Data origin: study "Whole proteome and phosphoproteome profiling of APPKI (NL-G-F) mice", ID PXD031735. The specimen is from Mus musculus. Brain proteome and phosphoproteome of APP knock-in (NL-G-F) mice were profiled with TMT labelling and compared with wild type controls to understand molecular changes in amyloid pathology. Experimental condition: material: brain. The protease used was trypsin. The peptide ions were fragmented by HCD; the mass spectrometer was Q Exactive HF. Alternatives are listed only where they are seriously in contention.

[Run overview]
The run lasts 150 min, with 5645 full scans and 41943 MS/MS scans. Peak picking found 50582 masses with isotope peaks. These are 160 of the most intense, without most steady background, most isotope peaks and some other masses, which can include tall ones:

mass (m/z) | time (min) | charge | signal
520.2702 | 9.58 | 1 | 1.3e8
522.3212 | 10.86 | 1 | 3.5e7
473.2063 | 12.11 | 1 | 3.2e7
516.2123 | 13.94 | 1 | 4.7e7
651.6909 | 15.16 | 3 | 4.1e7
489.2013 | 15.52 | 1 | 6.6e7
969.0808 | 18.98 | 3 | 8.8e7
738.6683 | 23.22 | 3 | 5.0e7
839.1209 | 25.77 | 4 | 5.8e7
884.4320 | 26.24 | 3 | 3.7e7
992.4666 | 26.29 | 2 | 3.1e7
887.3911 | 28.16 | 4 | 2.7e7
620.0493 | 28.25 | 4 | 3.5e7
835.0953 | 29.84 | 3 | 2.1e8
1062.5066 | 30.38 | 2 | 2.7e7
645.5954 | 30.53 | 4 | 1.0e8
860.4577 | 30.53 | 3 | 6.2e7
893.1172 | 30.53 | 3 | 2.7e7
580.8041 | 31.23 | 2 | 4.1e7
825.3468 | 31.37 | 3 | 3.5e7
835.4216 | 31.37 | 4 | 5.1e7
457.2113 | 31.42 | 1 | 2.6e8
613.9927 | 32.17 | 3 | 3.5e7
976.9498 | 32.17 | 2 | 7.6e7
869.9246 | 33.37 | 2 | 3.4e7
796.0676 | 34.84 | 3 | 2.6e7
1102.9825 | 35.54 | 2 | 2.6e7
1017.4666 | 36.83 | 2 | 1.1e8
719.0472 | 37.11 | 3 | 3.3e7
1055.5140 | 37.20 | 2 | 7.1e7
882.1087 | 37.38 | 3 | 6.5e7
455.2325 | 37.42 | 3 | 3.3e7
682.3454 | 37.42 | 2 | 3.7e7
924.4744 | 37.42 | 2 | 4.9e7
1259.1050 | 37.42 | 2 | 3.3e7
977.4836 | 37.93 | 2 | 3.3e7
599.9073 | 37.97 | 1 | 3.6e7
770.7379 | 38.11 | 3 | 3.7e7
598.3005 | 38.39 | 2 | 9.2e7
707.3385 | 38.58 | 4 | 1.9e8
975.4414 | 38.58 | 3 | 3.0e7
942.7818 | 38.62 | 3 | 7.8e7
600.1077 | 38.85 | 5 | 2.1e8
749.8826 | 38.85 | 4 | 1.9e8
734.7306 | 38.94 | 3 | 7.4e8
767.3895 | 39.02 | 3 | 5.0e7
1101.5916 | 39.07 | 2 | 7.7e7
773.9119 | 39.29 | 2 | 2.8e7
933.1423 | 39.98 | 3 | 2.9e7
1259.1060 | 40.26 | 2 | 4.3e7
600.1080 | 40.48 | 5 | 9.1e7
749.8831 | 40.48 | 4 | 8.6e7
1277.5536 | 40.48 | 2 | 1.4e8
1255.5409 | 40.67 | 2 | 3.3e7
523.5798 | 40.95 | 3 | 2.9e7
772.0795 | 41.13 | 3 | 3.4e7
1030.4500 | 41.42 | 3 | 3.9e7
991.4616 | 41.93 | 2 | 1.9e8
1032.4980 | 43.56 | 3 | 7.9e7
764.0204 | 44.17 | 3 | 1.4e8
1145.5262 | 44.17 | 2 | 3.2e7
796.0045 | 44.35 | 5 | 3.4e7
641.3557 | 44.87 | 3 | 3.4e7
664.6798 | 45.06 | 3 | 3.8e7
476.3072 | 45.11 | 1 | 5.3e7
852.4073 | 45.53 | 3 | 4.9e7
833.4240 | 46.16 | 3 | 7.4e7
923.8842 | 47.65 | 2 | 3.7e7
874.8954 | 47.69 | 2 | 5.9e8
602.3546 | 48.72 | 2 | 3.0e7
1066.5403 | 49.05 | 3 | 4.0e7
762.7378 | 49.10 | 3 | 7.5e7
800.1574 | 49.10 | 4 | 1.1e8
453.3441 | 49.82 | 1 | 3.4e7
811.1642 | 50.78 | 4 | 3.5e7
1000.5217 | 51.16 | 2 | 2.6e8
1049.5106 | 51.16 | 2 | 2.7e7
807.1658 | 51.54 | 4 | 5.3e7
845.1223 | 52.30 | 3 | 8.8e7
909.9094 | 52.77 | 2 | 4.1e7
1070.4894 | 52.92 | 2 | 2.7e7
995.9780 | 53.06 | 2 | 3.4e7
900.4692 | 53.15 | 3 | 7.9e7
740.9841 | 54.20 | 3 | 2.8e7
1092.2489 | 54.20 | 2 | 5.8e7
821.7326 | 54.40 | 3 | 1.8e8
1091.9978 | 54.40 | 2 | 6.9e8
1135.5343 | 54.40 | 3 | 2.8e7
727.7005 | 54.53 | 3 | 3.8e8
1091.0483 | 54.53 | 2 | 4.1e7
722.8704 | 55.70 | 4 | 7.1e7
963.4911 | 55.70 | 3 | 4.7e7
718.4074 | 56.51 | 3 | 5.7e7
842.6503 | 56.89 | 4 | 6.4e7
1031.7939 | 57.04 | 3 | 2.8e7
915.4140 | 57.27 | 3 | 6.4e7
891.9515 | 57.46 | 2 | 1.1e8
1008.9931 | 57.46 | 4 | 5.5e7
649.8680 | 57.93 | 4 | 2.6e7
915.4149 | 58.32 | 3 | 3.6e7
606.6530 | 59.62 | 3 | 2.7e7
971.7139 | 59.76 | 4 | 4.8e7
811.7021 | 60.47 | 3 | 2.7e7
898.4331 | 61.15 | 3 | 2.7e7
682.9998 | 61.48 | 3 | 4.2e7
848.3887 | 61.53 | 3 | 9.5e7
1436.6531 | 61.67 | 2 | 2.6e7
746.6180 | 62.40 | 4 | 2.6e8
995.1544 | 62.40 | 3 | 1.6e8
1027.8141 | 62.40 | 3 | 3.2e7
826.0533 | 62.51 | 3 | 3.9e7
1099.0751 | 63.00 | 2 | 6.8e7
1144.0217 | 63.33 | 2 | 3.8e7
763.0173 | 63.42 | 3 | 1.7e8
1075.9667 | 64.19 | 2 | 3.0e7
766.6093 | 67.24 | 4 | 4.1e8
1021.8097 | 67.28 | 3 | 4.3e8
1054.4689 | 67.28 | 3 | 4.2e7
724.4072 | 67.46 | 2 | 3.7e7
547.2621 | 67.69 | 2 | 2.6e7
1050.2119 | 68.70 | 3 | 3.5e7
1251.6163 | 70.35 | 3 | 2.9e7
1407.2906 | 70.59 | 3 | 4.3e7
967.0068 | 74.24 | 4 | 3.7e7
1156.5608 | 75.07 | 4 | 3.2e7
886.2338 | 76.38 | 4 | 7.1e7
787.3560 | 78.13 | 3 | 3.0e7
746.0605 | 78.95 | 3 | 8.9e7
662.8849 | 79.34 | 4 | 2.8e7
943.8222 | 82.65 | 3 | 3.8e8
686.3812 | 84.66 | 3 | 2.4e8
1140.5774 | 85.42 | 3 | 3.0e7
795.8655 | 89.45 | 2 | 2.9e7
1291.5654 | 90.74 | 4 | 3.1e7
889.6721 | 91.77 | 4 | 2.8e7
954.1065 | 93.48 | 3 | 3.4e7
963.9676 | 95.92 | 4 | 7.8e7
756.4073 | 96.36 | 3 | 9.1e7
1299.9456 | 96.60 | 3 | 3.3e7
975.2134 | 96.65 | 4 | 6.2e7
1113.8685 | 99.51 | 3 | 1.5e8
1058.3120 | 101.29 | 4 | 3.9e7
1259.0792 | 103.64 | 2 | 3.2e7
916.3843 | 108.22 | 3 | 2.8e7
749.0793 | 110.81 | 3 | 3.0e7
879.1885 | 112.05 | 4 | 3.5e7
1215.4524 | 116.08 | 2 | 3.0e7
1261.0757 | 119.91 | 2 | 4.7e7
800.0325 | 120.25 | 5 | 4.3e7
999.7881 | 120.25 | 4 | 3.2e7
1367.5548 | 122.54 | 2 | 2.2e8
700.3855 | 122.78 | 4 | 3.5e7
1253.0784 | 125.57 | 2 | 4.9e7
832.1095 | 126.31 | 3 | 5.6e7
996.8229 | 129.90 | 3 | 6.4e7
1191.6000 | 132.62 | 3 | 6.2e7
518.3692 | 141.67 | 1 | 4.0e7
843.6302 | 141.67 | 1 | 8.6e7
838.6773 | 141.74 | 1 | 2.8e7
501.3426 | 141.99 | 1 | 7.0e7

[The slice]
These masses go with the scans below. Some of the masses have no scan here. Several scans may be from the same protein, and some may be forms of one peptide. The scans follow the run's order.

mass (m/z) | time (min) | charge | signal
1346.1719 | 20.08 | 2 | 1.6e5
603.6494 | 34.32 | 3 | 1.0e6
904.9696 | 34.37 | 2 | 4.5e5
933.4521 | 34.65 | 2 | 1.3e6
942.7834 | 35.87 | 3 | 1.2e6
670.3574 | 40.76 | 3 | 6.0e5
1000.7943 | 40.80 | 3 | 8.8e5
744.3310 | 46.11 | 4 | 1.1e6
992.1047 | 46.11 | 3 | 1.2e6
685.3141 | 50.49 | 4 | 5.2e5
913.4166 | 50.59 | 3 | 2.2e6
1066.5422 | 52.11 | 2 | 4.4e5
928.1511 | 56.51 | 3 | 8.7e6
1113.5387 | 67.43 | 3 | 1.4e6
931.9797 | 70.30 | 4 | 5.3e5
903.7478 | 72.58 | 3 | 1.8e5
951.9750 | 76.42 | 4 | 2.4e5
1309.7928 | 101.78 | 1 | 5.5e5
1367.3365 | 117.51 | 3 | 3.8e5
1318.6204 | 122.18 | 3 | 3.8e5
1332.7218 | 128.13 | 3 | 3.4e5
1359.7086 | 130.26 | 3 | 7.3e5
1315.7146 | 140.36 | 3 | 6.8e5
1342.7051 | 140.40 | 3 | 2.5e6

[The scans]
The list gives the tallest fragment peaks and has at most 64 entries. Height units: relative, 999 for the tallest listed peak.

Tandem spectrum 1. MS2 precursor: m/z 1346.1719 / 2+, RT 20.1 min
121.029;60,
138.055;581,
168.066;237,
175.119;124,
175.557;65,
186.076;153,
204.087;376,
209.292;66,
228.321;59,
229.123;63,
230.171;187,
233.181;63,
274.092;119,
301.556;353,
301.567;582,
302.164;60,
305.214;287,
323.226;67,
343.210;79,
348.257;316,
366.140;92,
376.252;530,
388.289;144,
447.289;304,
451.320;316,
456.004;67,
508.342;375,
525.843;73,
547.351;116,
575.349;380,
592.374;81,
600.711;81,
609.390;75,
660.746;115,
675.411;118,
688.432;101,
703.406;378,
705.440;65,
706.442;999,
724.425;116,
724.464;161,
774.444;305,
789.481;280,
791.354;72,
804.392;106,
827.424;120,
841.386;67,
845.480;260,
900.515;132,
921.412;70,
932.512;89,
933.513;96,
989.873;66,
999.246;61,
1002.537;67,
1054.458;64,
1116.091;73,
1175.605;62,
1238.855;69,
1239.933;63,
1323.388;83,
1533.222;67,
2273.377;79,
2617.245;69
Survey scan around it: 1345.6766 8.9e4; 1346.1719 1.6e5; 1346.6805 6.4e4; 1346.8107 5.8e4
Interpretation: [+304.2071]-AAQQAASSSGQGQQAQT[+79.9663]PTGK[+304.2071] selected as M+1
Est. probability: 95%
Could also be: -
Protein: Casein kinase I isoform alpha (Csnk1a1, Q8BK63)
Marked peaks:
- y4+, 706.442
- b1+, 376.252
- b3+, 575.349
- b4+, 703.406
- y2+, 508.342
- a1+, 348.257
- y1+, 451.320
- b5+, 774.444
- b2+, 447.289
- tag ion, 305.214
- y5-H3PO4+, 789.481
- b6+, 845.480
- a4+, 675.411
- a3+, 547.351
- y4-H2O+, 688.432
- b7+ iso1, 933.513
- b7+, 932.512
- y3+, 609.390

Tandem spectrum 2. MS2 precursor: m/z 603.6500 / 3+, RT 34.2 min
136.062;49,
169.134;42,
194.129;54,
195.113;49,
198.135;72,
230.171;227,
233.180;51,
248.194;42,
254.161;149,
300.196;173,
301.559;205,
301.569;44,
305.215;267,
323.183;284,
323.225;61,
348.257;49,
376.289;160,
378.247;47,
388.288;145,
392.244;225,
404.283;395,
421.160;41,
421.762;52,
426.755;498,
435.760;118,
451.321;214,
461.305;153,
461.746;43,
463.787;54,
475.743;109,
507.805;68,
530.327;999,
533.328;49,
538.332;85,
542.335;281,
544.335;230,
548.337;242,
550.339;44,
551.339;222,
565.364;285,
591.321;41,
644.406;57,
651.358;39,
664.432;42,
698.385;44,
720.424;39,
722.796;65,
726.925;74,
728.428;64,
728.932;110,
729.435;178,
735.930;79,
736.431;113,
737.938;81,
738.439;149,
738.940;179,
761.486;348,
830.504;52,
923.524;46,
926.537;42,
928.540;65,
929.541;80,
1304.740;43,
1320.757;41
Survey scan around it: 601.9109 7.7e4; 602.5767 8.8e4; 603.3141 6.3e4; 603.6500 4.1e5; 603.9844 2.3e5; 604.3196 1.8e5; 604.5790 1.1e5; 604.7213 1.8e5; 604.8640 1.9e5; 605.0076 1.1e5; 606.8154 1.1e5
Interpretation: [+304.2071]-VGS[+79.9663]PRS[+79.9663]PVNK[+304.2071]
Est. probability: 99%
Could also be: -
Protein: Astrotactin-1 (Astn1, Q61137)
Marked peaks:
- b3-H3PO4+, 530.327
- b1+, 404.283
- y4+, 761.486
- y2+, 565.364
- y7-H3PO4++, 542.335
- tag ion, 305.215
- y2-NH3+, 548.337
- b5-H3PO4++, 392.244
- y1+, 451.321
- a1+, 376.289
- b2+, 461.305
- int(PR), 254.161
- b6-H3PO4++, 475.743
- y5-H3PO4+, 830.504
- y3+, 664.432
- int(S[+79.9663]PR), 421.160
- y7++, 591.321

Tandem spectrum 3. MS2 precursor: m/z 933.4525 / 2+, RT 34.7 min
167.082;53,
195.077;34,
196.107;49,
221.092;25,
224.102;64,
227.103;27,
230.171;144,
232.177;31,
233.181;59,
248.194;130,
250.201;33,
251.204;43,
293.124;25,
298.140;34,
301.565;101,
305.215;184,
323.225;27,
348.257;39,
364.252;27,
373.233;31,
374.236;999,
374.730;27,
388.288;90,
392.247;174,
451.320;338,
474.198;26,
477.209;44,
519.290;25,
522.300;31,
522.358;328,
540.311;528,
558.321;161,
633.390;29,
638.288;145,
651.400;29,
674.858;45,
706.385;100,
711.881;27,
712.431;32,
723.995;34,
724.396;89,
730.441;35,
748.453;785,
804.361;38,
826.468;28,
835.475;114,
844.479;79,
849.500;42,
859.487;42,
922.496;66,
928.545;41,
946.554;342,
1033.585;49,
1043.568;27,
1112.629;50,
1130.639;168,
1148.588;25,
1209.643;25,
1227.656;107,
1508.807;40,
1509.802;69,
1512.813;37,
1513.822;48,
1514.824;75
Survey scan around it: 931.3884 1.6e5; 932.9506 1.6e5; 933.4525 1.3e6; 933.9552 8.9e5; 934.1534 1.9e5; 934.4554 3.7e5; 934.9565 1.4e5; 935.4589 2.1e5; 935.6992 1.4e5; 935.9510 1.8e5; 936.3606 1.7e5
Interpretation: [+304.2071]-S[+79.9663]PS[+79.9663]PSPTPEAK[+304.2071]
Est. probability: 95%
Could also be: -
Protein: SWI/SNF complex subunit SMARCC2 (Smarcc2, Q6PDG5)
Marked peaks:
- y4+, 748.453
- y6+, 946.554
- y1+, 451.320
- y2+, 522.358
- tag ion, 305.215
- y8+, 1130.639
- b3-H3PO4+, 638.288
- y8-H2O+, 1112.629
- y7+, 1033.585
- y5+, 849.500
- y6-H2O+, 928.545
- y4-H2O+, 730.441
- int(PEA), 298.140
- y3+, 651.400
- y3-H2O+, 633.390

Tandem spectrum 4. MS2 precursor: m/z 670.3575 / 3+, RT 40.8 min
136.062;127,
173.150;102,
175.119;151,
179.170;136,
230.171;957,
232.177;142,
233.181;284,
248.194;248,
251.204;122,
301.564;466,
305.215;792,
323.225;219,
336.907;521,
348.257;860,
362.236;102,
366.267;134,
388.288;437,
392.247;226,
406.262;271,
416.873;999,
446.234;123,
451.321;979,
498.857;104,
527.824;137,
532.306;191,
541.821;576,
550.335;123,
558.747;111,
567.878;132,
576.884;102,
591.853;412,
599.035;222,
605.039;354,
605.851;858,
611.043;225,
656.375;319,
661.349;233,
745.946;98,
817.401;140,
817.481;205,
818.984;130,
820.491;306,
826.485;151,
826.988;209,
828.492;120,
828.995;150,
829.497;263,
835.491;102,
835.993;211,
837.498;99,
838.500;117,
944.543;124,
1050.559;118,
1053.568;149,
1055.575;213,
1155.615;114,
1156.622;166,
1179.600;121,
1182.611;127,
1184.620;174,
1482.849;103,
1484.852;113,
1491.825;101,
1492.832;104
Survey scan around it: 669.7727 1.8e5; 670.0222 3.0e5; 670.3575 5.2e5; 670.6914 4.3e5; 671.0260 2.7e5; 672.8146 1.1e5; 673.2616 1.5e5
Interpretation: [+304.2071]-TGS[+79.9663]ESS[+79.9663]LK[+304.2071]K[+304.2071]
Est. probability: 50%
Could also be: [+304.2071]-TGS[+79.9663]ES[+79.9663]SLK[+304.2071]K[+304.2071] 40%
The doubt is over which residue is modified.
Protein: DmX-like protein 1 (Dmxl1, Q6PNC0)
Marked peaks, assuming the first:
- y1+, 451.321
- tag ion, 305.215
- b1+, 406.262
- b4-H3PO4+, 661.349
- b3-H3PO4+, 532.306
- y3++, 498.857
- y5-H3PO4++, 576.884

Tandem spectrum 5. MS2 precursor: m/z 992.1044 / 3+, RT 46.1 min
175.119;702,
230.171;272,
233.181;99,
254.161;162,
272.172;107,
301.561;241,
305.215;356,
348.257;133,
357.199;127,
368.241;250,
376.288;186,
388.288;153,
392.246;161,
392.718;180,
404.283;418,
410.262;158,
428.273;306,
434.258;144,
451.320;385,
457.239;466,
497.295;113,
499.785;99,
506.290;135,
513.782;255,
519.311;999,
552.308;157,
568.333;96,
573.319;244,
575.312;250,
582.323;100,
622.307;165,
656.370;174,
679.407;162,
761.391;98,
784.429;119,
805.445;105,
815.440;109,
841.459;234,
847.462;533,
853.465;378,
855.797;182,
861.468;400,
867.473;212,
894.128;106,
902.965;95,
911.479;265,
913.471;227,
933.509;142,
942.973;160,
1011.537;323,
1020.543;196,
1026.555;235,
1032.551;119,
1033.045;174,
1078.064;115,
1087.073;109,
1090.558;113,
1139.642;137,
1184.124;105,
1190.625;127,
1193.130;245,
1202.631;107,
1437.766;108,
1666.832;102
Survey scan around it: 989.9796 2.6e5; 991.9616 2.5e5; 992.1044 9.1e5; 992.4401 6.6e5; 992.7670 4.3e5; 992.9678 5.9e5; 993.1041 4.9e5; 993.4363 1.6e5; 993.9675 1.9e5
Interpretation: [+304.2071]-VDHGAEIITQS[+79.9663]PS[+79.9663]RS[+79.9663]SVAS[+79.9663]PRR
Est. probability: 25%
Could also be: [+304.2071]-VDHGAEIITQS[+79.9663]PS[+79.9663]RSS[+79.9663]VAS[+79.9663]PRR 25%; [+304.2071]-VDHGAEIITQS[+79.9663]PSRS[+79.9663]S[+79.9663]VAS[+79.9663]PRR 20%; [+304.2071]-VDHGAEIITQSPS[+79.9663]RS[+79.9663]S[+79.9663]VAS[+79.9663]PRR 10%
The doubt is over which residue is modified.
Protein: Microtubule-associated protein 2 (Map2, P20357), if the peptide is right
Marked peaks, assuming the first:
- b2+, 519.311
- y1+, 175.119
- b6++, 457.239
- b1+, 404.283
- tag ion, 305.215
- y3+, 428.273
- b7++, 513.782
- b7+, 1026.555
- b6+, 913.471
- a1+, 376.288
- b5++, 392.718
- b3+, 656.370
- y3-H2O+, 410.262
- b8+, 1139.642
- b4++, 357.199
- b5+, 784.429
- y4-H3PO4+, 497.295
- b11-H3PO4+, 1437.766
- y5-H3PO4+, 568.333

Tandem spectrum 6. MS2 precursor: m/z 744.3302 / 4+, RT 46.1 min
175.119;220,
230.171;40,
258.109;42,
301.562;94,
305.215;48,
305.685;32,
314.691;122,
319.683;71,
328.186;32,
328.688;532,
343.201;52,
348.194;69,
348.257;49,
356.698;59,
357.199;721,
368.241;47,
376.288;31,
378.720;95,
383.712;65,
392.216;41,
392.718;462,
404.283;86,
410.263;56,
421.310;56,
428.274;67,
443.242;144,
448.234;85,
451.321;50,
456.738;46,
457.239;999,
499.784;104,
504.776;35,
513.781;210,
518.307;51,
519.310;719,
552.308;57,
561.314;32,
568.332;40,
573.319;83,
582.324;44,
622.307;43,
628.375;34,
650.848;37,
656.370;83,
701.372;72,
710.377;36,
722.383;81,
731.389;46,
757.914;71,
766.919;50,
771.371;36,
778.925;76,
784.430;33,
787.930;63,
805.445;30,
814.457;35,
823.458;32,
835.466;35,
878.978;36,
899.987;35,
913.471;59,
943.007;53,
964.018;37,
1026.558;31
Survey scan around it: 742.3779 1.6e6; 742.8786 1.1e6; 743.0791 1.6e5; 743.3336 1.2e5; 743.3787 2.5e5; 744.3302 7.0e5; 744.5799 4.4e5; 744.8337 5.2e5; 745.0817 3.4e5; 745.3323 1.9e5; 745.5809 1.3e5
Interpretation: [+304.2071]-VDHGAEIITQS[+79.9663]PSRS[+79.9663]S[+79.9663]VAS[+79.9663]PRR
Est. probability: 15%
Could also be: [+304.2071]-VDHGAEIITQS[+79.9663]PS[+79.9663]RS[+79.9663]SVAS[+79.9663]PRR 15%; [+304.2071]-VDHGAEIITQS[+79.9663]PS[+79.9663]RSS[+79.9663]VAS[+79.9663]PRR 10%; [+304.2071]-VDHGAEIIT[+79.9663]QS[+79.9663]PSRS[+79.9663]SVAS[+79.9663]PRR 10%
The doubt is over which residue is modified.
Protein: Microtubule-associated protein 2 (Map2, P20357), if the peptide is right
Marked peaks, assuming the first:
- b6++, 457.239
- b4++, 357.199
- b2+, 519.310
- b3++, 328.688
- b5++, 392.718
- y1+, 175.119
- b7++, 513.781
- b1+, 404.283
- b6-H2O++, 448.234
- b3+, 656.370
- b3-H2O++, 319.683
- b4-H2O++, 348.194
- y3+, 428.274
- b5-H2O++, 383.712
- b6+, 913.471
- y3-H2O+, 410.263
- tag ion, 305.215
- int(GAE), 258.109
- y5-H3PO4+, 568.332
- b7-H2O++, 504.776
- a3+, 628.375
- b5+, 784.430
- b8-H2O++, 561.314
- a1+, 376.288
- b7+, 1026.558

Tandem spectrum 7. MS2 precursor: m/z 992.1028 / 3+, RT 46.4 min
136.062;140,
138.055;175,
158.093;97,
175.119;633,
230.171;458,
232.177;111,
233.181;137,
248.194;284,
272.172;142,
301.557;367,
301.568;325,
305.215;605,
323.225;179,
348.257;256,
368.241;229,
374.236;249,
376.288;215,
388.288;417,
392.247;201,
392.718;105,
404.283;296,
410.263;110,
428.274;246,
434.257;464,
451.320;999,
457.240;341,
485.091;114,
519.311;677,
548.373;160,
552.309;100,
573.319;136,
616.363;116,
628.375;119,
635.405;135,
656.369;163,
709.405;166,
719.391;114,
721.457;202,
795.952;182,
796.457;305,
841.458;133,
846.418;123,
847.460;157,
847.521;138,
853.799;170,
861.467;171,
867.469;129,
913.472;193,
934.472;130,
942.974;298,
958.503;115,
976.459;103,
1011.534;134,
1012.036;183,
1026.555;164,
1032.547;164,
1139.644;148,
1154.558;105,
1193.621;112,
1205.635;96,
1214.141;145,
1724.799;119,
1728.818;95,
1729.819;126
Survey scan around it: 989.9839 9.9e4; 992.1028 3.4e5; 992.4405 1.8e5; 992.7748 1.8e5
Interpretation: [+304.2071]-VDHGAEIITQS[+79.9663]PSRS[+79.9663]S[+79.9663]VAS[+79.9663]PRR
Est. probability: 25%
Could also be: [+304.2071]-VDHGAEIITQS[+79.9663]PS[+79.9663]RS[+79.9663]SVAS[+79.9663]PRR 20%; [+304.2071]-VDHGAEIITQS[+79.9663]PS[+79.9663]RSS[+79.9663]VAS[+79.9663]PRR 20%; [+304.2071]-VDHGAEIIT[+79.9663]QSPSRS[+79.9663]S[+79.9663]VAS[+79.9663]PRR 5%
The doubt is over which residue is modified.
Protein: Microtubule-associated protein 2 (Map2, P20357), if the peptide is right
Marked peaks, assuming the first:
- b2+, 519.311
- y1+, 175.119
- tag ion, 305.215
- b6++, 457.240
- b1+, 404.283
- y3+, 428.274
- a1+, 376.288
- b6+, 913.472
- b7+, 1026.555
- b3+, 656.369
- b8+, 1139.644
- a3+, 628.375
- b11-H3PO4++, 719.391
- y3-H2O+, 410.263
- b5++, 392.718
- y1-NH3+, 158.093

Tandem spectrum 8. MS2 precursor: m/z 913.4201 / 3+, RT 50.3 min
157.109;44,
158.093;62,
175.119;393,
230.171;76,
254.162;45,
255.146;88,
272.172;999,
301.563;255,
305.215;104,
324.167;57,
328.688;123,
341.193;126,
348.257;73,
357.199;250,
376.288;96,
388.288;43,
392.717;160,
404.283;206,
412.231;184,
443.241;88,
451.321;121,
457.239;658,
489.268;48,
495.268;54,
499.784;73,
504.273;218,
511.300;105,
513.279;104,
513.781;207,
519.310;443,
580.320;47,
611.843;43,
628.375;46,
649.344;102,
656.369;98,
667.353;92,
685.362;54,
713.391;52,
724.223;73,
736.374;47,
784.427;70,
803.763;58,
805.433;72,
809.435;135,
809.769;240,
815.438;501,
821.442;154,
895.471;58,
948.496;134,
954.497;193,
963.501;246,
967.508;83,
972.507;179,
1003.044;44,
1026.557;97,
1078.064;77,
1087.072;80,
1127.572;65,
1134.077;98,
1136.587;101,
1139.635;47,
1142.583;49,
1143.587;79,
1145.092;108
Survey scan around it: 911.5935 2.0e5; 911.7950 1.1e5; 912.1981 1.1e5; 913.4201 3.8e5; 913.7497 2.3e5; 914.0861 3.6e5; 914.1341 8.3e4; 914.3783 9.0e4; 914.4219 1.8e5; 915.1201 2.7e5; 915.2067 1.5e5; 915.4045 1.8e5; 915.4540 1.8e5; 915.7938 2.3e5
Interpretation: [+304.2071]-VDHGAEIIT[+79.9663]QS[+79.9663]PSRSSVAS[+79.9663]PR
Est. probability: 85%
Could also be: [+304.2071]-VDHGAEIIT[+79.9663]QSPS[+79.9663]RSSVAS[+79.9663]PR 5%
The doubt is over which residue is modified.
Protein: Microtubule-associated protein 2 (Map2, P20357)
Marked peaks, assuming the first:
- y2+, 272.172
- b6++, 457.239
- b2+, 519.310
- y1+, 175.119
- b4++, 357.199
- b7++, 513.781
- b1+, 404.283
- y4-H3PO4+, 412.231
- b5++, 392.717
- y3-H3PO4+, 341.193
- b3++, 328.688
- y5-H3PO4+, 511.300
- y10-H3PO4++, 513.279
- tag ion, 305.215
- b3+, 656.369
- b7+, 1026.557
- a1+, 376.288
- y2-NH3+, 255.146
- b5+, 784.427
- y1-NH3+, 158.093
- y7-H3PO4+, 685.362
- b4+, 713.391
- b8+, 1139.635
- a3+, 628.375
- y2-H2O+, 254.162
- y1-H2O+, 157.109
- b9-H3PO4++, 611.843

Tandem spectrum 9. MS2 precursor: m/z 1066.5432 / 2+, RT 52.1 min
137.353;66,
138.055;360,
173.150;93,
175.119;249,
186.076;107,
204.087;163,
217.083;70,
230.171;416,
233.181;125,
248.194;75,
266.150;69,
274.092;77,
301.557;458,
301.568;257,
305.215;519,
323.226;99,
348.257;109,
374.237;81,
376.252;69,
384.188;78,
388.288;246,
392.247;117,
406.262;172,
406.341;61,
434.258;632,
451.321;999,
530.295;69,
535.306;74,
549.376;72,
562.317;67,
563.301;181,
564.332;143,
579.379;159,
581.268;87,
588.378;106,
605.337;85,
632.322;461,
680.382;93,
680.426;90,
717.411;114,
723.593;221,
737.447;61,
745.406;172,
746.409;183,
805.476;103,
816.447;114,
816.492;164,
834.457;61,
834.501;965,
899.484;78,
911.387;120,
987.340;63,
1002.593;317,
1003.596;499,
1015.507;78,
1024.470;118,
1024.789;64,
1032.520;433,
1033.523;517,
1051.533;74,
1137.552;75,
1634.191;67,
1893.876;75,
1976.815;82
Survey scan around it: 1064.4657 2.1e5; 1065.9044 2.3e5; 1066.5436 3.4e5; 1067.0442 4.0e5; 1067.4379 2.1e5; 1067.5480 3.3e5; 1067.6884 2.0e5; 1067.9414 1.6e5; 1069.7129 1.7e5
Interpretation: [+304.2071]-EES[+79.9663]LATDPAPGTQK[+304.2071]
Est. probability: 55%
Could also be: [+304.2071]-EESLAT[+79.9663]DPAPGTQK[+304.2071] 45%
The doubt is over which residue is modified.
Protein: Isoform 7 of PALM2-AKAP2 fusion protein (Pakap, O54931-7)
Marked peaks, assuming the first:
- y1+, 451.321
- y5+, 834.501
- b1+, 434.258
- tag ion, 305.215
- b7-H3PO4+ iso1, 1033.523
- b3-H3PO4+, 632.322
- b7-H3PO4+, 1032.520
- y7+, 1002.593
- b2+, 563.301
- b4-H3PO4+, 745.406
- a1+, 406.262
- y5-H2O+, 816.492
- y2+, 579.379
- b5-H3PO4+, 816.447
- y3+, 680.426
- int(PGTQ), 384.188
- a2+, 535.306
- int(TD), 217.083
- int(PAP), 266.150
- y4+, 737.447

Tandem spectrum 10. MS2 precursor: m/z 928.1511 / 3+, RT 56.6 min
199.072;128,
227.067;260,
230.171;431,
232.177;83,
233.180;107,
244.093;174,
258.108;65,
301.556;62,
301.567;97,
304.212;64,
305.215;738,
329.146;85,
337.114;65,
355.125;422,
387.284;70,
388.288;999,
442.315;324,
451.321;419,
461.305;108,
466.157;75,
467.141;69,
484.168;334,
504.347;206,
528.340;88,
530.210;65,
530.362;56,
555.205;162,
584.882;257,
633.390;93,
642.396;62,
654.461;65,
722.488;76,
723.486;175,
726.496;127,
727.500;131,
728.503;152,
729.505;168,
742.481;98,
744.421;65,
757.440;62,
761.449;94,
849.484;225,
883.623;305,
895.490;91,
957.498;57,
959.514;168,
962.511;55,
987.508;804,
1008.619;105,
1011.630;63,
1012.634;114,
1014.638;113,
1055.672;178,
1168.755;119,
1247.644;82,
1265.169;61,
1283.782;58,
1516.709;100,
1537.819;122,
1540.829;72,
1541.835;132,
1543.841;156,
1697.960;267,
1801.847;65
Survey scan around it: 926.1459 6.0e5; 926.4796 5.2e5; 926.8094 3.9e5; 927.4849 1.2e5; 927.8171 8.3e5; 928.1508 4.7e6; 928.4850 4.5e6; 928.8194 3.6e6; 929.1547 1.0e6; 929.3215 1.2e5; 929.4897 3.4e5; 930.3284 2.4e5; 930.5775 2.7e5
Interpretation: [+42.0106]-S[+79.9663]DQEAK[+304.2071]PSTEDLGDK[+304.2071]K[+304.2071]
Est. probability: 99%
Could also be: -
Protein: Small ubiquitin-related modifier 1 (Sumo1, P63166)
Marked peaks:
- b6-H3PO4+, 987.508
- tag ion, 305.215
- b3-H3PO4+, 355.125
- y1+, 451.321
- b4-H3PO4+, 484.168
- y2++, 442.315
- y2+, 883.623
- y10+, 1697.960
- b2-H3PO4+, 227.067
- y5++, 584.882
- y10++, 849.484
- int(AK[+304.2071]), 504.347
- y4+, 1055.672
- int(DQ), 244.093
- b5-H3PO4+, 555.205
- y5+, 1168.755
- b11-H3PO4+, 1516.709
- int(QEAK[+304.2071]), 761.449
- y6-H2O++, 633.390
- parent-H3PO4+++, 895.490
- y4++, 528.340
- int(QEA), 329.146
- int(PSTED), 530.210
- int(QE), 258.108
- b14-H3PO4+, 1801.847
- y6++, 642.396
- y8++, 757.440
- y6+, 1283.782
- int(K[+304.2071]P), 530.362

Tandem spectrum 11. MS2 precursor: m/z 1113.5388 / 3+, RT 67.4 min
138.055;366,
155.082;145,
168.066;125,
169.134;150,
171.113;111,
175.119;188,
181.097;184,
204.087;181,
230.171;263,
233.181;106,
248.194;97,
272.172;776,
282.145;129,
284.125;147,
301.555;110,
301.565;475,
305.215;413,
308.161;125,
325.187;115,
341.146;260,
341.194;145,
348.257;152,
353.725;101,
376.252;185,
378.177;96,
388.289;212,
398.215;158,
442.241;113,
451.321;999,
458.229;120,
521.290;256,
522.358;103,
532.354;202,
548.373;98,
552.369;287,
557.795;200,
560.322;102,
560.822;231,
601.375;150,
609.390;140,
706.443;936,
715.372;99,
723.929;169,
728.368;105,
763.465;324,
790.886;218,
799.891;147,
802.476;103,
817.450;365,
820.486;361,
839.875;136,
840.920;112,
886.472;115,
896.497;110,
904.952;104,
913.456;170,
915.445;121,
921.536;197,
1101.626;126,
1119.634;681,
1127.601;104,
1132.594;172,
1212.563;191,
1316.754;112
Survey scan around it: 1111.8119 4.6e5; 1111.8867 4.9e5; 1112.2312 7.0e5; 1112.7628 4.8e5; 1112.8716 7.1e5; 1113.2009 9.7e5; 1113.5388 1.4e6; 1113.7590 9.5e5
Interpretation: [+304.2071]-ARS[+79.9663]TDSLDGPGEGS[+79.9663]VQPVPTTGGPGTK[+304.2071] selected as M+2
Est. probability: 65%
Could also be: [+304.2071]-ARST[+79.9663]DSLDGPGEGS[+79.9663]VQPVPTTGGPGTK[+304.2071] selected as M+2 15%; [+304.2071]-ARS[+79.9663]TDS[+79.9663]LDGPGEGSVQPVPTTGGPGTK[+304.2071] selected as M+2 10%; [+304.2071]-ARSTDS[+79.9663]LDGPGEGS[+79.9663]VQPVPTTGGPGTK[+304.2071] selected as M+2 5%
The doubt is over which residue is modified.
Protein: Rho GTPase-activating protein 33 (Arhgap33, Q80YF9)
Marked peaks, assuming the first:
- y1+, 451.321
- y4+, 706.443
- y9+, 1119.634
- tag ion, 305.215
- b5-H3PO4+, 817.450
- y6+, 820.486
- y5+, 763.465
- y2+, 552.369
- int(GPGE), 341.146
- y9++ iso1, 560.822
- b2+, 532.354
- y7+, 921.536
- b8-H2O+, 1212.563
- b1+, 376.252
- b8-H3PO4+, 1132.594
- a1+, 348.257
- b3-H3PO4+, 601.375
- int(PGE), 284.125
- int(GP), 155.082
- y3+, 609.390
- y9-H2O+, 1101.626
- int(VQP), 325.187
- y6-H2O+, 802.476
- y9++, 560.322
- y4++, 353.725

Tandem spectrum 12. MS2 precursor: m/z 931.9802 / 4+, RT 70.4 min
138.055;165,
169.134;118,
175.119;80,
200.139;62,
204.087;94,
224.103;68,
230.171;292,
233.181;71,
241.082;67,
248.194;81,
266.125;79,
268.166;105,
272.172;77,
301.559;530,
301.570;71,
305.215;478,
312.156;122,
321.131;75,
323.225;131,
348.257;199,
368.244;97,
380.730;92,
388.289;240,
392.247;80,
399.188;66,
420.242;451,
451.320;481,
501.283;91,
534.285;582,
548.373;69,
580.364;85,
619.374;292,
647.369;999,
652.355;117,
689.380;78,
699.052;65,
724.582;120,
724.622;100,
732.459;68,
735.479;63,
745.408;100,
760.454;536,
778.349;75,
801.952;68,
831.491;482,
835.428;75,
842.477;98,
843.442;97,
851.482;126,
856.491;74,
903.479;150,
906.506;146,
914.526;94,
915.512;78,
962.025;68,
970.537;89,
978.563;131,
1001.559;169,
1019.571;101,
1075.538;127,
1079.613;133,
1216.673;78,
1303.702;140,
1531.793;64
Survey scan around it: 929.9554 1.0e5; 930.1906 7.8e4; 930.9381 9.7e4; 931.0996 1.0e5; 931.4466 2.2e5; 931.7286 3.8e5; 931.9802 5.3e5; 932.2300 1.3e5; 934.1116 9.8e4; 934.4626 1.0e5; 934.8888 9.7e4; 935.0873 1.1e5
Interpretation: [+304.2071]-DNIIATSPVDSNHQQATLLSHTSSS[+79.9663]QRK[+304.2071] selected as M+1
Est. probability: 65%
Could also be: [+304.2071]-DNIIATSPVDSNHQQATLLSHTS[+79.9663]SSQRK[+304.2071] selected as M+1 15%; [+304.2071]-DNIIATSPVDSNHQQATLLSHTSS[+79.9663]SQRK[+304.2071] selected as M+1 15%
The doubt is over which residue is modified.
Protein: Astrotactin-1 (Astn1, Q61137)
Marked peaks, assuming the first:
- b3+, 647.369
- b2+, 534.285
- b4+, 760.454
- b5+, 831.491
- y1+, 451.320
- tag ion, 305.215
- b1+, 420.242
- a3+, 619.374
- b7-H2O+, 1001.559
- y9-H3PO4+, 1303.702
- y7-H3PO4+, 1079.613
- y6-H3PO4+, 978.563
- y13-H3PO4++, 851.482
- int(PVD), 312.156
- y9-H3PO4++, 652.355
- b7+, 1019.571
- y3++, 368.244
- b6-H2O+, 914.526
- a1+, 392.247
- int(HQ), 266.125
- y8-H3PO4+, 1216.673
- b6-NH3+, 915.512
- a4+, 732.459
- int(SPVD), 399.188
- b12+, 1531.793
- y3+, 735.479

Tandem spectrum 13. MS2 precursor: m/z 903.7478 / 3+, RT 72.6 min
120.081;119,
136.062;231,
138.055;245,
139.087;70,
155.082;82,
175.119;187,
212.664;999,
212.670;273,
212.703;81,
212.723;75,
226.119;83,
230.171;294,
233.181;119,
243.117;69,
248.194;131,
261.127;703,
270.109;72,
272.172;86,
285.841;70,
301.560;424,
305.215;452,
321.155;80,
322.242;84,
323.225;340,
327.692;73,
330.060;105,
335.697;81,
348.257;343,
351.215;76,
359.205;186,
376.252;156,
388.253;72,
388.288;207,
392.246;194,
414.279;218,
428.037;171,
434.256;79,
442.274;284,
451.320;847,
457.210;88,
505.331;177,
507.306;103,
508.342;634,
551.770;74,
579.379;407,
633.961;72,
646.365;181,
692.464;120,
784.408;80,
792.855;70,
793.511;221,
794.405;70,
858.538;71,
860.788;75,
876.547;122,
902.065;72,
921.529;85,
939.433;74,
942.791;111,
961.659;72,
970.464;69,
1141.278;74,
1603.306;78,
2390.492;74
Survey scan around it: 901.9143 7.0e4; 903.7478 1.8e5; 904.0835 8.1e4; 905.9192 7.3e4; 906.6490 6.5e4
Interpretation: [+304.2071]-HFGS[+79.9663]S[+79.9663]SETFSTHM[+15.9949]TLAGK[+304.2071]
Est. probability: 10%
Could also be: [+304.2071]-HFGSS[+79.9663]S[+79.9663]ETFSTHM[+15.9949]TLAGK[+304.2071] 10%; [+304.2071]-HFGS[+79.9663]SS[+79.9663]ETFSTHM[+15.9949]TLAGK[+304.2071] 10%; [+304.2071]-HFGSS[+79.9663]SETFS[+79.9663]THM[+15.9949]TLAGK[+304.2071] 10%
The doubt is over which residue is modified.
Protein: DmX-like protein 1 (Dmxl1, Q6PNC0), if the peptide is right
Marked peaks, assuming the first:
- y1+, 451.320
- y2+, 508.342
- tag ion, 305.215
- y3+, 579.379
- b1+, 442.274
- y5+, 793.511
- a1+, 414.279
- b3+, 646.365
- y6-CH4SO+, 876.547
- y4+, 692.464
- imm F, 120.081
- y5-H2O++, 388.253

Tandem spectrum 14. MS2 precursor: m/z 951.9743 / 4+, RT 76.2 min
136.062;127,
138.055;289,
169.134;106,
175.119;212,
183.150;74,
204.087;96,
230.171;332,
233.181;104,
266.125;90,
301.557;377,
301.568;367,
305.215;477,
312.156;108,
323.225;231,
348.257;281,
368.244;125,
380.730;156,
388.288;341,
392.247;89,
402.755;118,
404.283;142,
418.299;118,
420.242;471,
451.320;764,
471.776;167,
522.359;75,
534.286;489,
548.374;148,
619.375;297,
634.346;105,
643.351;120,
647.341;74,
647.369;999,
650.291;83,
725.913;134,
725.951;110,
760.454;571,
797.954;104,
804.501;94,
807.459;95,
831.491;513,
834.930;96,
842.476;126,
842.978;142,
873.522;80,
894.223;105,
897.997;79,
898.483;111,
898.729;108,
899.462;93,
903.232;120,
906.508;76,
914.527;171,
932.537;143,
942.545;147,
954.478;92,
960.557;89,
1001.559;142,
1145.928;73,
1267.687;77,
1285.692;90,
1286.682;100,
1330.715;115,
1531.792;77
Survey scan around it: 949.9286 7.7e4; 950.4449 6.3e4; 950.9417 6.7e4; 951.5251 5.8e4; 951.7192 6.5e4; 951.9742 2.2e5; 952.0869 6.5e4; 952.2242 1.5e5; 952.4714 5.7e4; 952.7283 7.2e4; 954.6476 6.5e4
Interpretation: [+304.2071]-DNIIATSPVDSNHQQATLLSHTSS[+79.9663]S[+79.9663]QRK[+304.2071] selected as M+1
Est. probability: 30%
Could also be: [+304.2071]-DNIIATSPVDSNHQQATLLSHT[+79.9663]SSS[+79.9663]QRK[+304.2071] selected as M+1 20%; [+304.2071]-DNIIATSPVDSNHQQATLLS[+79.9663]HTSSS[+79.9663]QRK[+304.2071] selected as M+1 20%; [+304.2071]-DNIIATSPVDSNHQQATLLSHTS[+79.9663]SS[+79.9663]QRK[+304.2071] selected as M+1 10%
The doubt is over which residue is modified.
Protein: Astrotactin-1 (Astn1, Q61137), if the peptide is right
Marked peaks, assuming the first:
- b3+, 647.369
- y1+, 451.320
- b4+, 760.454
- b5+, 831.491
- b2+, 534.286
- tag ion, 305.215
- b1+, 420.242
- a3+, 619.375
- b6-H2O+, 914.527
- b6+, 932.537
- b7-H2O+, 1001.559
- y3++, 368.244
- y4-H3PO4++, 402.755
- b10+, 1330.715
- int(PVD), 312.156
- b13++, 834.930
- y4-H3PO4+, 804.501
- b15-NH3++, 954.478
- int(HQ), 266.125
- a1+, 392.247
- int(PVDSNH), 650.291
- b12+, 1531.792

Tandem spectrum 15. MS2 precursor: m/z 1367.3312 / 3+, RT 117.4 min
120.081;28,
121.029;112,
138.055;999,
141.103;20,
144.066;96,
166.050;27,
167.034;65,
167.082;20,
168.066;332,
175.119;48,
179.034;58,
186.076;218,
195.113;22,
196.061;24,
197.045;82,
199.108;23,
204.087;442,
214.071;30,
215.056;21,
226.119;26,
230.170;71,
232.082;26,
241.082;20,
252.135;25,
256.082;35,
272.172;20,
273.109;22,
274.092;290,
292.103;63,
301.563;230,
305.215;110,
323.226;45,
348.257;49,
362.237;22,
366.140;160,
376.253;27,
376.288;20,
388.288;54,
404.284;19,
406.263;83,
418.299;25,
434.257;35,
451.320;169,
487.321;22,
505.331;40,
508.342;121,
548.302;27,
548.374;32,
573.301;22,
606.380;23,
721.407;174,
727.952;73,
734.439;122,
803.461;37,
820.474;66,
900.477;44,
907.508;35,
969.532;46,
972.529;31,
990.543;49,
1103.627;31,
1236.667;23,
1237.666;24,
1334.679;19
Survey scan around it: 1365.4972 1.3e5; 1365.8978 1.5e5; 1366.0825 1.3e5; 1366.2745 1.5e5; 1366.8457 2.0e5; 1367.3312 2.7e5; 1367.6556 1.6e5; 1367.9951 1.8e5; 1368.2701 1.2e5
Interpretation: [+304.2071]-TVTDVSTIDGNAAELVSGRPLSDTTEPS[+79.9663]S[+79.9663]PEGK[+304.2071] selected as M+1
Est. probability: 20%
Could also be: [+304.2071]-TVTDVSTIDGNAAELVSGRPLS[+79.9663]DTTEPSS[+79.9663]PEGK[+304.2071] selected as M+1 15%; [+304.2071]-TVTDVSTIDGNAAELVSGRPLSDTT[+79.9663]EPSS[+79.9663]PEGK[+304.2071] selected as M+1 15%; [+304.2071]-TVTDVSTIDGNAAELVSGRPLSDT[+79.9663]TEPSS[+79.9663]PEGK[+304.2071] selected as M+1 10%
The doubt is over which residue is modified.
Protein: Isoform 7 of PALM2-AKAP2 fusion protein (Pakap, O54931-7), if the peptide is right
Marked peaks, assuming the first:
- b4+, 721.407
- y1+, 451.320
- y4+, 734.439
- y2+, 508.342
- tag ion, 305.215
- b1+, 406.263
- b5+, 820.474
- b7-H2O+, 990.543
- b2+, 505.331
- y5-H3PO4+, 803.461
- b6+, 907.508
- b8-H2O+, 1103.627
- b9+ iso1, 1237.666
- b9+, 1236.667
- b3+, 606.380
- b2-H2O+, 487.321

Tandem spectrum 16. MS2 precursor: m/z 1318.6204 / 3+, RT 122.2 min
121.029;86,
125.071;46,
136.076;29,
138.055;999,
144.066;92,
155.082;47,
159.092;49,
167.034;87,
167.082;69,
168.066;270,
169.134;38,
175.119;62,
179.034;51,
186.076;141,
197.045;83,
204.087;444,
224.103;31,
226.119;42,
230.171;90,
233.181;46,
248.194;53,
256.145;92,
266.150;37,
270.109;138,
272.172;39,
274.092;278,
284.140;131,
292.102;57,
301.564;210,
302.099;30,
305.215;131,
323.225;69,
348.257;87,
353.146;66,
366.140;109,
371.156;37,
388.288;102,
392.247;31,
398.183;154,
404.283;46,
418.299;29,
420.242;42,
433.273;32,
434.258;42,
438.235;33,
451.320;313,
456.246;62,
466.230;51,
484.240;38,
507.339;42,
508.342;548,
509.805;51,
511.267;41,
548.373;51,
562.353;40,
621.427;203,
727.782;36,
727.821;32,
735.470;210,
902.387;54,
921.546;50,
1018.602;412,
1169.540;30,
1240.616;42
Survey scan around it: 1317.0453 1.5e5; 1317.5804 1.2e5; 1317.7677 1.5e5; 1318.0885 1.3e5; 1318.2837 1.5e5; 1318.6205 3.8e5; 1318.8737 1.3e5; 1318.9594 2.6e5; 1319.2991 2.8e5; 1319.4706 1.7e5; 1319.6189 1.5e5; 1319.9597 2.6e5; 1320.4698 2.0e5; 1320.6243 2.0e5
Interpretation: [+42.0106]-SGEDSEVRPVAVAEGSSNGSSGSPS[+79.9663]PGDTLPWNLGK[+304.2071]
Est. probability: 20%
Could also be: [+42.0106]-SGEDSEVRPVAVAEGSSNGSSGS[+79.9663]PSPGDTLPWNLGK[+304.2071] 20%; [+42.0106]-SGEDSEVRPVAVAEGSSNGSSGSPSPGDT[+79.9663]LPWNLGK[+304.2071] 5%
The doubt is over which residue is modified.
Protein: Isoform PLEC-0,1C of Plectin (Plec, Q9QXS1-6), if the peptide is right
Marked peaks, assuming the first:
- y2+, 508.342
- y6+, 1018.602
- y1+, 451.320
- y4+, 735.470
- y3+, 621.427
- int(PWN), 398.183
- int(PGD), 270.109
- tag ion, 305.215
- b8+, 902.387
- y6++, 509.805
- y5+, 921.546
- imm W, 159.092
- int(LPWN), 511.267
- int(PGDTL), 484.240
- int(PGDT), 371.156
- int(GED), 302.099
- b11+, 1169.540

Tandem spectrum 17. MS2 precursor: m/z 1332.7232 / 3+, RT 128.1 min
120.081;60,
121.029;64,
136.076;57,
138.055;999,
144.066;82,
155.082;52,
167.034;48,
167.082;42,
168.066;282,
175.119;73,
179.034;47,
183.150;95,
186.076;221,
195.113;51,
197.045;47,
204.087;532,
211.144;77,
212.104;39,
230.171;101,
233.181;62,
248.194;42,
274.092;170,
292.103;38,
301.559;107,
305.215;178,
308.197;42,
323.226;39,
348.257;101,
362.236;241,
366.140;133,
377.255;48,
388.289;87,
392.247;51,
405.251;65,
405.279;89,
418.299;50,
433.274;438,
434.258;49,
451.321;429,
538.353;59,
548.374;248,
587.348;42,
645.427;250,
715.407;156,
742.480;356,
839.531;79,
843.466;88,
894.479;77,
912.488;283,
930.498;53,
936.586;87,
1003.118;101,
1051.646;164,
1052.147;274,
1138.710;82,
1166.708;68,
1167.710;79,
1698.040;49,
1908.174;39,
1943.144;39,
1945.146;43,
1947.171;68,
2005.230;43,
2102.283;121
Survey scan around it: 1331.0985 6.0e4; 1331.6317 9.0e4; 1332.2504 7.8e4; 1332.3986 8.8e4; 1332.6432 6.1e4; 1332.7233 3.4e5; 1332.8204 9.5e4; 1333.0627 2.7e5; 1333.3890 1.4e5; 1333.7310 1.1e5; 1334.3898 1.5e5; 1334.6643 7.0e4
Interpretation: [+304.2071]-GAPGQQSPGGM[+15.9949]DS[+79.9663]PLLPPPLPLLRPGGAPPPPPK[+304.2071] selected as M+1
Est. probability: 75%
Could also be: [+304.2071]-GAPGQQS[+79.9663]PGGM[+15.9949]DSPLLPPPLPLLRPGGAPPPPPK[+304.2071] selected as M+1 15%
The doubt is over which residue is modified.
Protein: Rho GTPase-activating protein 33 (Arhgap33, Q80YF9)
Marked peaks, assuming the first:
- b2+, 433.274
- y1+, 451.321
- y4+, 742.480
- b7-H2O+, 912.488
- y18++ iso1, 1052.147
- y3+, 645.427
- y2+, 548.374
- b1+, 362.236
- tag ion, 305.215
- y18++, 1051.646
- b5+, 715.407
- y18+, 2102.283
- y17++, 1003.118
- int(PL-CO), 183.150
- a2+, 405.279
- b6+, 843.466
- y6+, 936.586
- y5+, 839.531
- int(PL), 211.144
- int(LPPP), 405.251
- b7+, 930.498
- int(PG), 155.082
- int(PP), 195.113
- y14+, 1698.040
- y17+, 2005.230
- int(LPP), 308.197
- b4+, 587.348
- y16+, 1908.174
- int(PGG), 212.104

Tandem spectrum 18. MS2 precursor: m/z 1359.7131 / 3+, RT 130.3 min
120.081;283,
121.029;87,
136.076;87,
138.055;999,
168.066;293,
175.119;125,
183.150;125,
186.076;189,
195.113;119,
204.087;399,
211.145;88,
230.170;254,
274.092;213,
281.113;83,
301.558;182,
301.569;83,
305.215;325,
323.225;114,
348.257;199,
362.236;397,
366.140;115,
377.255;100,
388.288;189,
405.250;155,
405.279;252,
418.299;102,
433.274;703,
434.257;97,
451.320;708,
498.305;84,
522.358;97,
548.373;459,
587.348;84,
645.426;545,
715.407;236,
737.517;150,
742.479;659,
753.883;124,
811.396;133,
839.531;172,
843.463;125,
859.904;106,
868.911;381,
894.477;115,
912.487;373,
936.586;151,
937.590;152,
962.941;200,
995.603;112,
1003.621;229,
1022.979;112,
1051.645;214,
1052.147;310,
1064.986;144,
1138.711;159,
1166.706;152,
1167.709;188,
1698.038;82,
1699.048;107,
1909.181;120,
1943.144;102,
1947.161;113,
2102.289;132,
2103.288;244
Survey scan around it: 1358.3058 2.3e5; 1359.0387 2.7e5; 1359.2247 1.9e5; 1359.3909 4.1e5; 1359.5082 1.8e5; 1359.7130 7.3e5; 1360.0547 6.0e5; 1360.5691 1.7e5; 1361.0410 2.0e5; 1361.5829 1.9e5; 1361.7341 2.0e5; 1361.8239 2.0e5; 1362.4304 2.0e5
Interpretation: [+304.2071]-GAPGQQS[+79.9663]PGGM[+15.9949]DS[+79.9663]PLLPPPLPLLRPGGAPPPPPK[+304.2071] selected as M+2
Est. probability: 90%
Could also be: -
Protein: Rho GTPase-activating protein 33 (Arhgap33, Q80YF9)
Marked peaks:
- y1+, 451.320
- b2+, 433.274
- y4+, 742.479
- y3+, 645.426
- y2+, 548.373
- b1+, 362.236
- b7-H3PO4+, 912.487
- tag ion, 305.215
- y18++ iso1, 1052.147
- a2+, 405.279
- y18+ iso1, 2103.288
- b5+, 715.407
- y18++, 1051.645
- y5+, 839.531
- int(LPPP), 405.250
- y6+ iso1, 937.590
- y6+, 936.586
- y18+, 2102.289
- b6+, 843.463
- y14+ iso1, 1699.048
- b4+, 587.348
- y14+, 1698.038

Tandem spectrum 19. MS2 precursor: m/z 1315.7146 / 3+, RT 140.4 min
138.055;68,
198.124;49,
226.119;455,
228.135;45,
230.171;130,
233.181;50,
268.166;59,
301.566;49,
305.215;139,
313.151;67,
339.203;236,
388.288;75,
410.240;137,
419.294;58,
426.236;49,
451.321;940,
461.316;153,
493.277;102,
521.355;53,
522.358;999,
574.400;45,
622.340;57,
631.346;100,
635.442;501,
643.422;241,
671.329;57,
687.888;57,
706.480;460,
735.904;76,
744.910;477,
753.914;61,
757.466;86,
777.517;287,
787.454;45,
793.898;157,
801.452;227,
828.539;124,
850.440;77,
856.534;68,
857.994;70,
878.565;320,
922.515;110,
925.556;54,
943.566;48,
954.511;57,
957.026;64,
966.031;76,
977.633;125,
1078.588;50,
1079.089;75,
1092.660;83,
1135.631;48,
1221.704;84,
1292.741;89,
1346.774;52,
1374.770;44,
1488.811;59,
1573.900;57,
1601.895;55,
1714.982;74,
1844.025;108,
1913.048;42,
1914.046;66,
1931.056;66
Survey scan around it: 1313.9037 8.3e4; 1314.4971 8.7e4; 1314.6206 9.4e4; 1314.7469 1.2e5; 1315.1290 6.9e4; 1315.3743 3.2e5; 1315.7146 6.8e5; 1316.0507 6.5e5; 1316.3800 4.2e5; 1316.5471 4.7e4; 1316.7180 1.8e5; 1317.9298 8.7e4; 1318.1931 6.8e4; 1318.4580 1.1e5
Interpretation: [+304.2071]-RLS[+79.9663]NVSSSGSINLLESPQLATLAEDVTAALAK[+304.2071] selected as M+1
Est. probability: 90%
Could also be: -
Protein: Microtubule-associated protein 2 (Map2, P20357)
Marked peaks:
- y2+, 522.358
- y1+, 451.321
- y3+, 635.442
- b12-H3PO4++, 744.910
- y4+, 706.480
- int(PQ), 226.119
- y6+, 878.565
- y5+, 777.517
- b3-H3PO4+, 643.422
- int(PQL), 339.203
- b13-H3PO4++, 801.452
- b12++, 793.898
- b1+, 461.316
- tag ion, 305.215
- int(PQLA), 410.240
- y7+, 977.633
- b15-H3PO4++, 922.515
- b15-H3PO4+, 1844.025
- b10-H3PO4++, 631.346
- y10+, 1292.741
- b4-H3PO4+, 757.466
- y9+, 1221.704
- y8+, 1092.660
- b13++, 850.440
- b16-H3PO4++, 966.031
- b18-H3PO4++ iso1, 1079.089
- b14-H3PO4+, 1714.982
- b14-H3PO4++, 857.994
- b5-H3PO4+, 856.534
- int(SPQ), 313.151
- b16-H3PO4+, 1931.056
- b12-H3PO4+, 1488.811
- b5+, 954.511
- b10-H2O++, 671.329
- b11-H3PO4++, 687.888
- b13-H3PO4+, 1601.895
- b18-H3PO4++, 1078.588
- int(PQ-CO), 198.124
- int(SPQL), 426.236
- b6-H3PO4+, 943.566
- b2+, 574.400
- int(IN), 228.135
- b11-H3PO4+, 1374.770

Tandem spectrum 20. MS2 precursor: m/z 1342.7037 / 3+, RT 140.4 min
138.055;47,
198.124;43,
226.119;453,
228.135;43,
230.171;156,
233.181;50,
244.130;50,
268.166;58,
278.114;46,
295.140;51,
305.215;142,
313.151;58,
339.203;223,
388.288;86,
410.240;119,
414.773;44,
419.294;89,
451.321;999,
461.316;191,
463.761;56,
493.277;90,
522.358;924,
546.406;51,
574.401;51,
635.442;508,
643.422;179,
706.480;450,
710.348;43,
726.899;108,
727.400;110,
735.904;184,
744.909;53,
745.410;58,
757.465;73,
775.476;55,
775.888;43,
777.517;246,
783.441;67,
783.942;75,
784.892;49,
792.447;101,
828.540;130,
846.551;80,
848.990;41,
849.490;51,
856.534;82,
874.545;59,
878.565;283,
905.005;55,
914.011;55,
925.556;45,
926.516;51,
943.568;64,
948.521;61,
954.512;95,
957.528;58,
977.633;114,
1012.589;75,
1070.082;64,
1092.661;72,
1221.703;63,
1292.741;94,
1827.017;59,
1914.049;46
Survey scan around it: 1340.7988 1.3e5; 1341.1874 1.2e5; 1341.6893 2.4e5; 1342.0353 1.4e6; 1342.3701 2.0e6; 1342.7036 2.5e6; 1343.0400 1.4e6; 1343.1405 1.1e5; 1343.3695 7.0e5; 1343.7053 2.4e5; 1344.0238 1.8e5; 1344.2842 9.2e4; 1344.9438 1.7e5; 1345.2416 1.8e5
Interpretation: [+304.2071]-RLSNVS[+79.9663]SSGSINLLES[+79.9663]PQLATLAEDVTAALAK[+304.2071] selected as M+2
Est. probability: 15%
Could also be: [+304.2071]-RLS[+79.9663]NVSSSGSINLLES[+79.9663]PQLATLAEDVTAALAK[+304.2071] selected as M+2 15%; [+304.2071]-RLSNVSS[+79.9663]SGSINLLES[+79.9663]PQLATLAEDVTAALAK[+304.2071] selected as M+2 10%; [+304.2071]-RLSNVSSS[+79.9663]GSINLLES[+79.9663]PQLATLAEDVTAALAK[+304.2071] selected as M+2 10%
The doubt is over which residue is modified.
Protein: Microtubule-associated protein 2 (Map2, P20357), if the peptide is right
Marked peaks, assuming the first:
- y1+, 451.321
- y2+, 522.358
- y3+, 635.442
- int(PQ), 226.119
- y4+, 706.480
- y6+, 878.565
- y5+, 777.517
- int(PQL), 339.203
- b1+, 461.316
- b3-H2O+, 643.422
- tag ion, 305.215
- int(PQLA), 410.240
- y7+, 977.633
- y10+, 1292.741
- b5-H2O+, 856.534
- a5+, 846.551
- b4-H2O+, 757.465
- y8+, 1092.661
- b6-H3PO4+, 943.568
- y9+, 1221.703
- b5+, 874.545
- b12-H3PO4++ iso1, 745.410
- b4+, 775.476
- b12-H3PO4++, 744.909
- b2+, 574.401
- a2+, 546.406
- int(TAA), 244.130
- b12-H2O++, 784.892
- int(IN), 228.135
- int(PQ-CO), 198.124

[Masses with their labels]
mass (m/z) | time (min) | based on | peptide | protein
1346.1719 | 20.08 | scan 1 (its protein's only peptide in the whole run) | [+304.2071]-AAQQAASSSGQGQQAQT[+79.9663]PTGK[+304.2071] selected as M+1 | Csnk1a1 (rests on one peptide)
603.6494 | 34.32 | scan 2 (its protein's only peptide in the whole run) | [+304.2071]-VGS[+79.9663]PRS[+79.9663]PVNK[+304.2071] | Astn1 (rests on one peptide)
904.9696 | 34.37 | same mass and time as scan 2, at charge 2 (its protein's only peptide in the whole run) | [+304.2071]-VGS[+79.9663]PRS[+79.9663]PVNK[+304.2071] | Astn1 (rests on one peptide)
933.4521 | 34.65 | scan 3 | [+304.2071]-S[+79.9663]PS[+79.9663]PSPTPEAK[+304.2071] | Smarcc2
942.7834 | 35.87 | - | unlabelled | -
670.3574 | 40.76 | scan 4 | [+304.2071]-TGS[+79.9663]ESS[+79.9663]LK[+304.2071]K[+304.2071] (site uncertain) | Dmxl1
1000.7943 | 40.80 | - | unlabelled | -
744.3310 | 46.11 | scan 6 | [+304.2071]-VDHGAEIITQS[+79.9663]PSRS[+79.9663]S[+79.9663]VAS[+79.9663]PRR (only a guess) | Map2, if the peptide is right
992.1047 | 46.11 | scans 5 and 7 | [+304.2071]-VDHGAEIITQS[+79.9663]PS[+79.9663]RS[+79.9663]SVAS[+79.9663]PRR (only a guess) | Map2, if the peptide is right
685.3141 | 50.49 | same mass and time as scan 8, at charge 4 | [+304.2071]-VDHGAEIIT[+79.9663]QS[+79.9663]PSRSSVAS[+79.9663]PR (site uncertain) | Map2
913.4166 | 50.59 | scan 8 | [+304.2071]-VDHGAEIIT[+79.9663]QS[+79.9663]PSRSSVAS[+79.9663]PR (site uncertain) | Map2
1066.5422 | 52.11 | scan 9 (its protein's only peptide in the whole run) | [+304.2071]-EES[+79.9663]LATDPAPGTQK[+304.2071] (site uncertain) | Pakap (rests on one peptide)
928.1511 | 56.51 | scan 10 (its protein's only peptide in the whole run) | [+42.0106]-S[+79.9663]DQEAK[+304.2071]PSTEDLGDK[+304.2071]K[+304.2071] | Sumo1 (rests on one peptide)
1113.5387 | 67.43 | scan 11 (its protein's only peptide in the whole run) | [+304.2071]-ARS[+79.9663]TDSLDGPGEGS[+79.9663]VQPVPTTGGPGTK[+304.2071] selected as M+2 (site uncertain) | Arhgap33 (rests on one peptide)
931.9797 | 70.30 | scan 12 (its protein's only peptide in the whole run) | [+304.2071]-DNIIATSPVDSNHQQATLLSHTSSS[+79.9663]QRK[+304.2071] selected as M+1 (site uncertain) | Astn1 (rests on one peptide)
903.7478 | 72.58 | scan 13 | [+304.2071]-HFGS[+79.9663]S[+79.9663]SETFSTHM[+15.9949]TLAGK[+304.2071] (only a guess) | Dmxl1, if the peptide is right
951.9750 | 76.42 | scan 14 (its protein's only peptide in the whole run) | [+304.2071]-DNIIATSPVDSNHQQATLLSHTSS[+79.9663]S[+79.9663]QRK[+304.2071] selected as M+1 (only a guess) | Astn1, if the peptide is right (rests on one peptide)
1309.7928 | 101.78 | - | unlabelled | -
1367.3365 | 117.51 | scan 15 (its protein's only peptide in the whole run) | [+304.2071]-TVTDVSTIDGNAAELVSGRPLSDTTEPS[+79.9663]S[+79.9663]PEGK[+304.2071] selected as M+1 (only a guess) | Pakap, if the peptide is right (rests on one peptide)
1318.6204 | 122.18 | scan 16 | [+42.0106]-SGEDSEVRPVAVAEGSSNGSSGSPS[+79.9663]PGDTLPWNLGK[+304.2071] (only a guess) | Plec, if the peptide is right
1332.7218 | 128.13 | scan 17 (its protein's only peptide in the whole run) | [+304.2071]-GAPGQQSPGGM[+15.9949]DS[+79.9663]PLLPPPLPLLRPGGAPPPPPK[+304.2071] selected as M+1 (site uncertain) | Arhgap33 (rests on one peptide)
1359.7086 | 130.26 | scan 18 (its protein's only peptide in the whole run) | [+304.2071]-GAPGQQS[+79.9663]PGGM[+15.9949]DS[+79.9663]PLLPPPLPLLRPGGAPPPPPK[+304.2071] selected as M+2 | Arhgap33 (rests on one peptide)
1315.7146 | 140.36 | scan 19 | [+304.2071]-RLS[+79.9663]NVSSSGSINLLESPQLATLAEDVTAALAK[+304.2071] selected as M+1 | Map2
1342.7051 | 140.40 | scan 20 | [+304.2071]-RLSNVS[+79.9663]SSGSINLLES[+79.9663]PQLATLAEDVTAALAK[+304.2071] selected as M+2 (only a guess) | Map2, if the peptide is right

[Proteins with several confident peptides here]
- Scans 2 and 12: 2 peptides of Astrotactin-1 (Astn1, Q61137). These scans cover residues 303-330 and 374-383 of its 1302 residues. Scan 14 may belong here too.
- Scans 8 and 19: 2 peptides of Microtubule-associated protein 2 (Map2, P20357). These scans cover residues 1773-1825 of its 1828 residues. Scans 5, 6, 7 and 20 may belong here too.
- Scans 11, 17 and 18: 2 peptides of Rho GTPase-activating protein 33 (Arhgap33, Q80YF9). These scans cover residues 27-53 and 881-914 of its 1305 residues.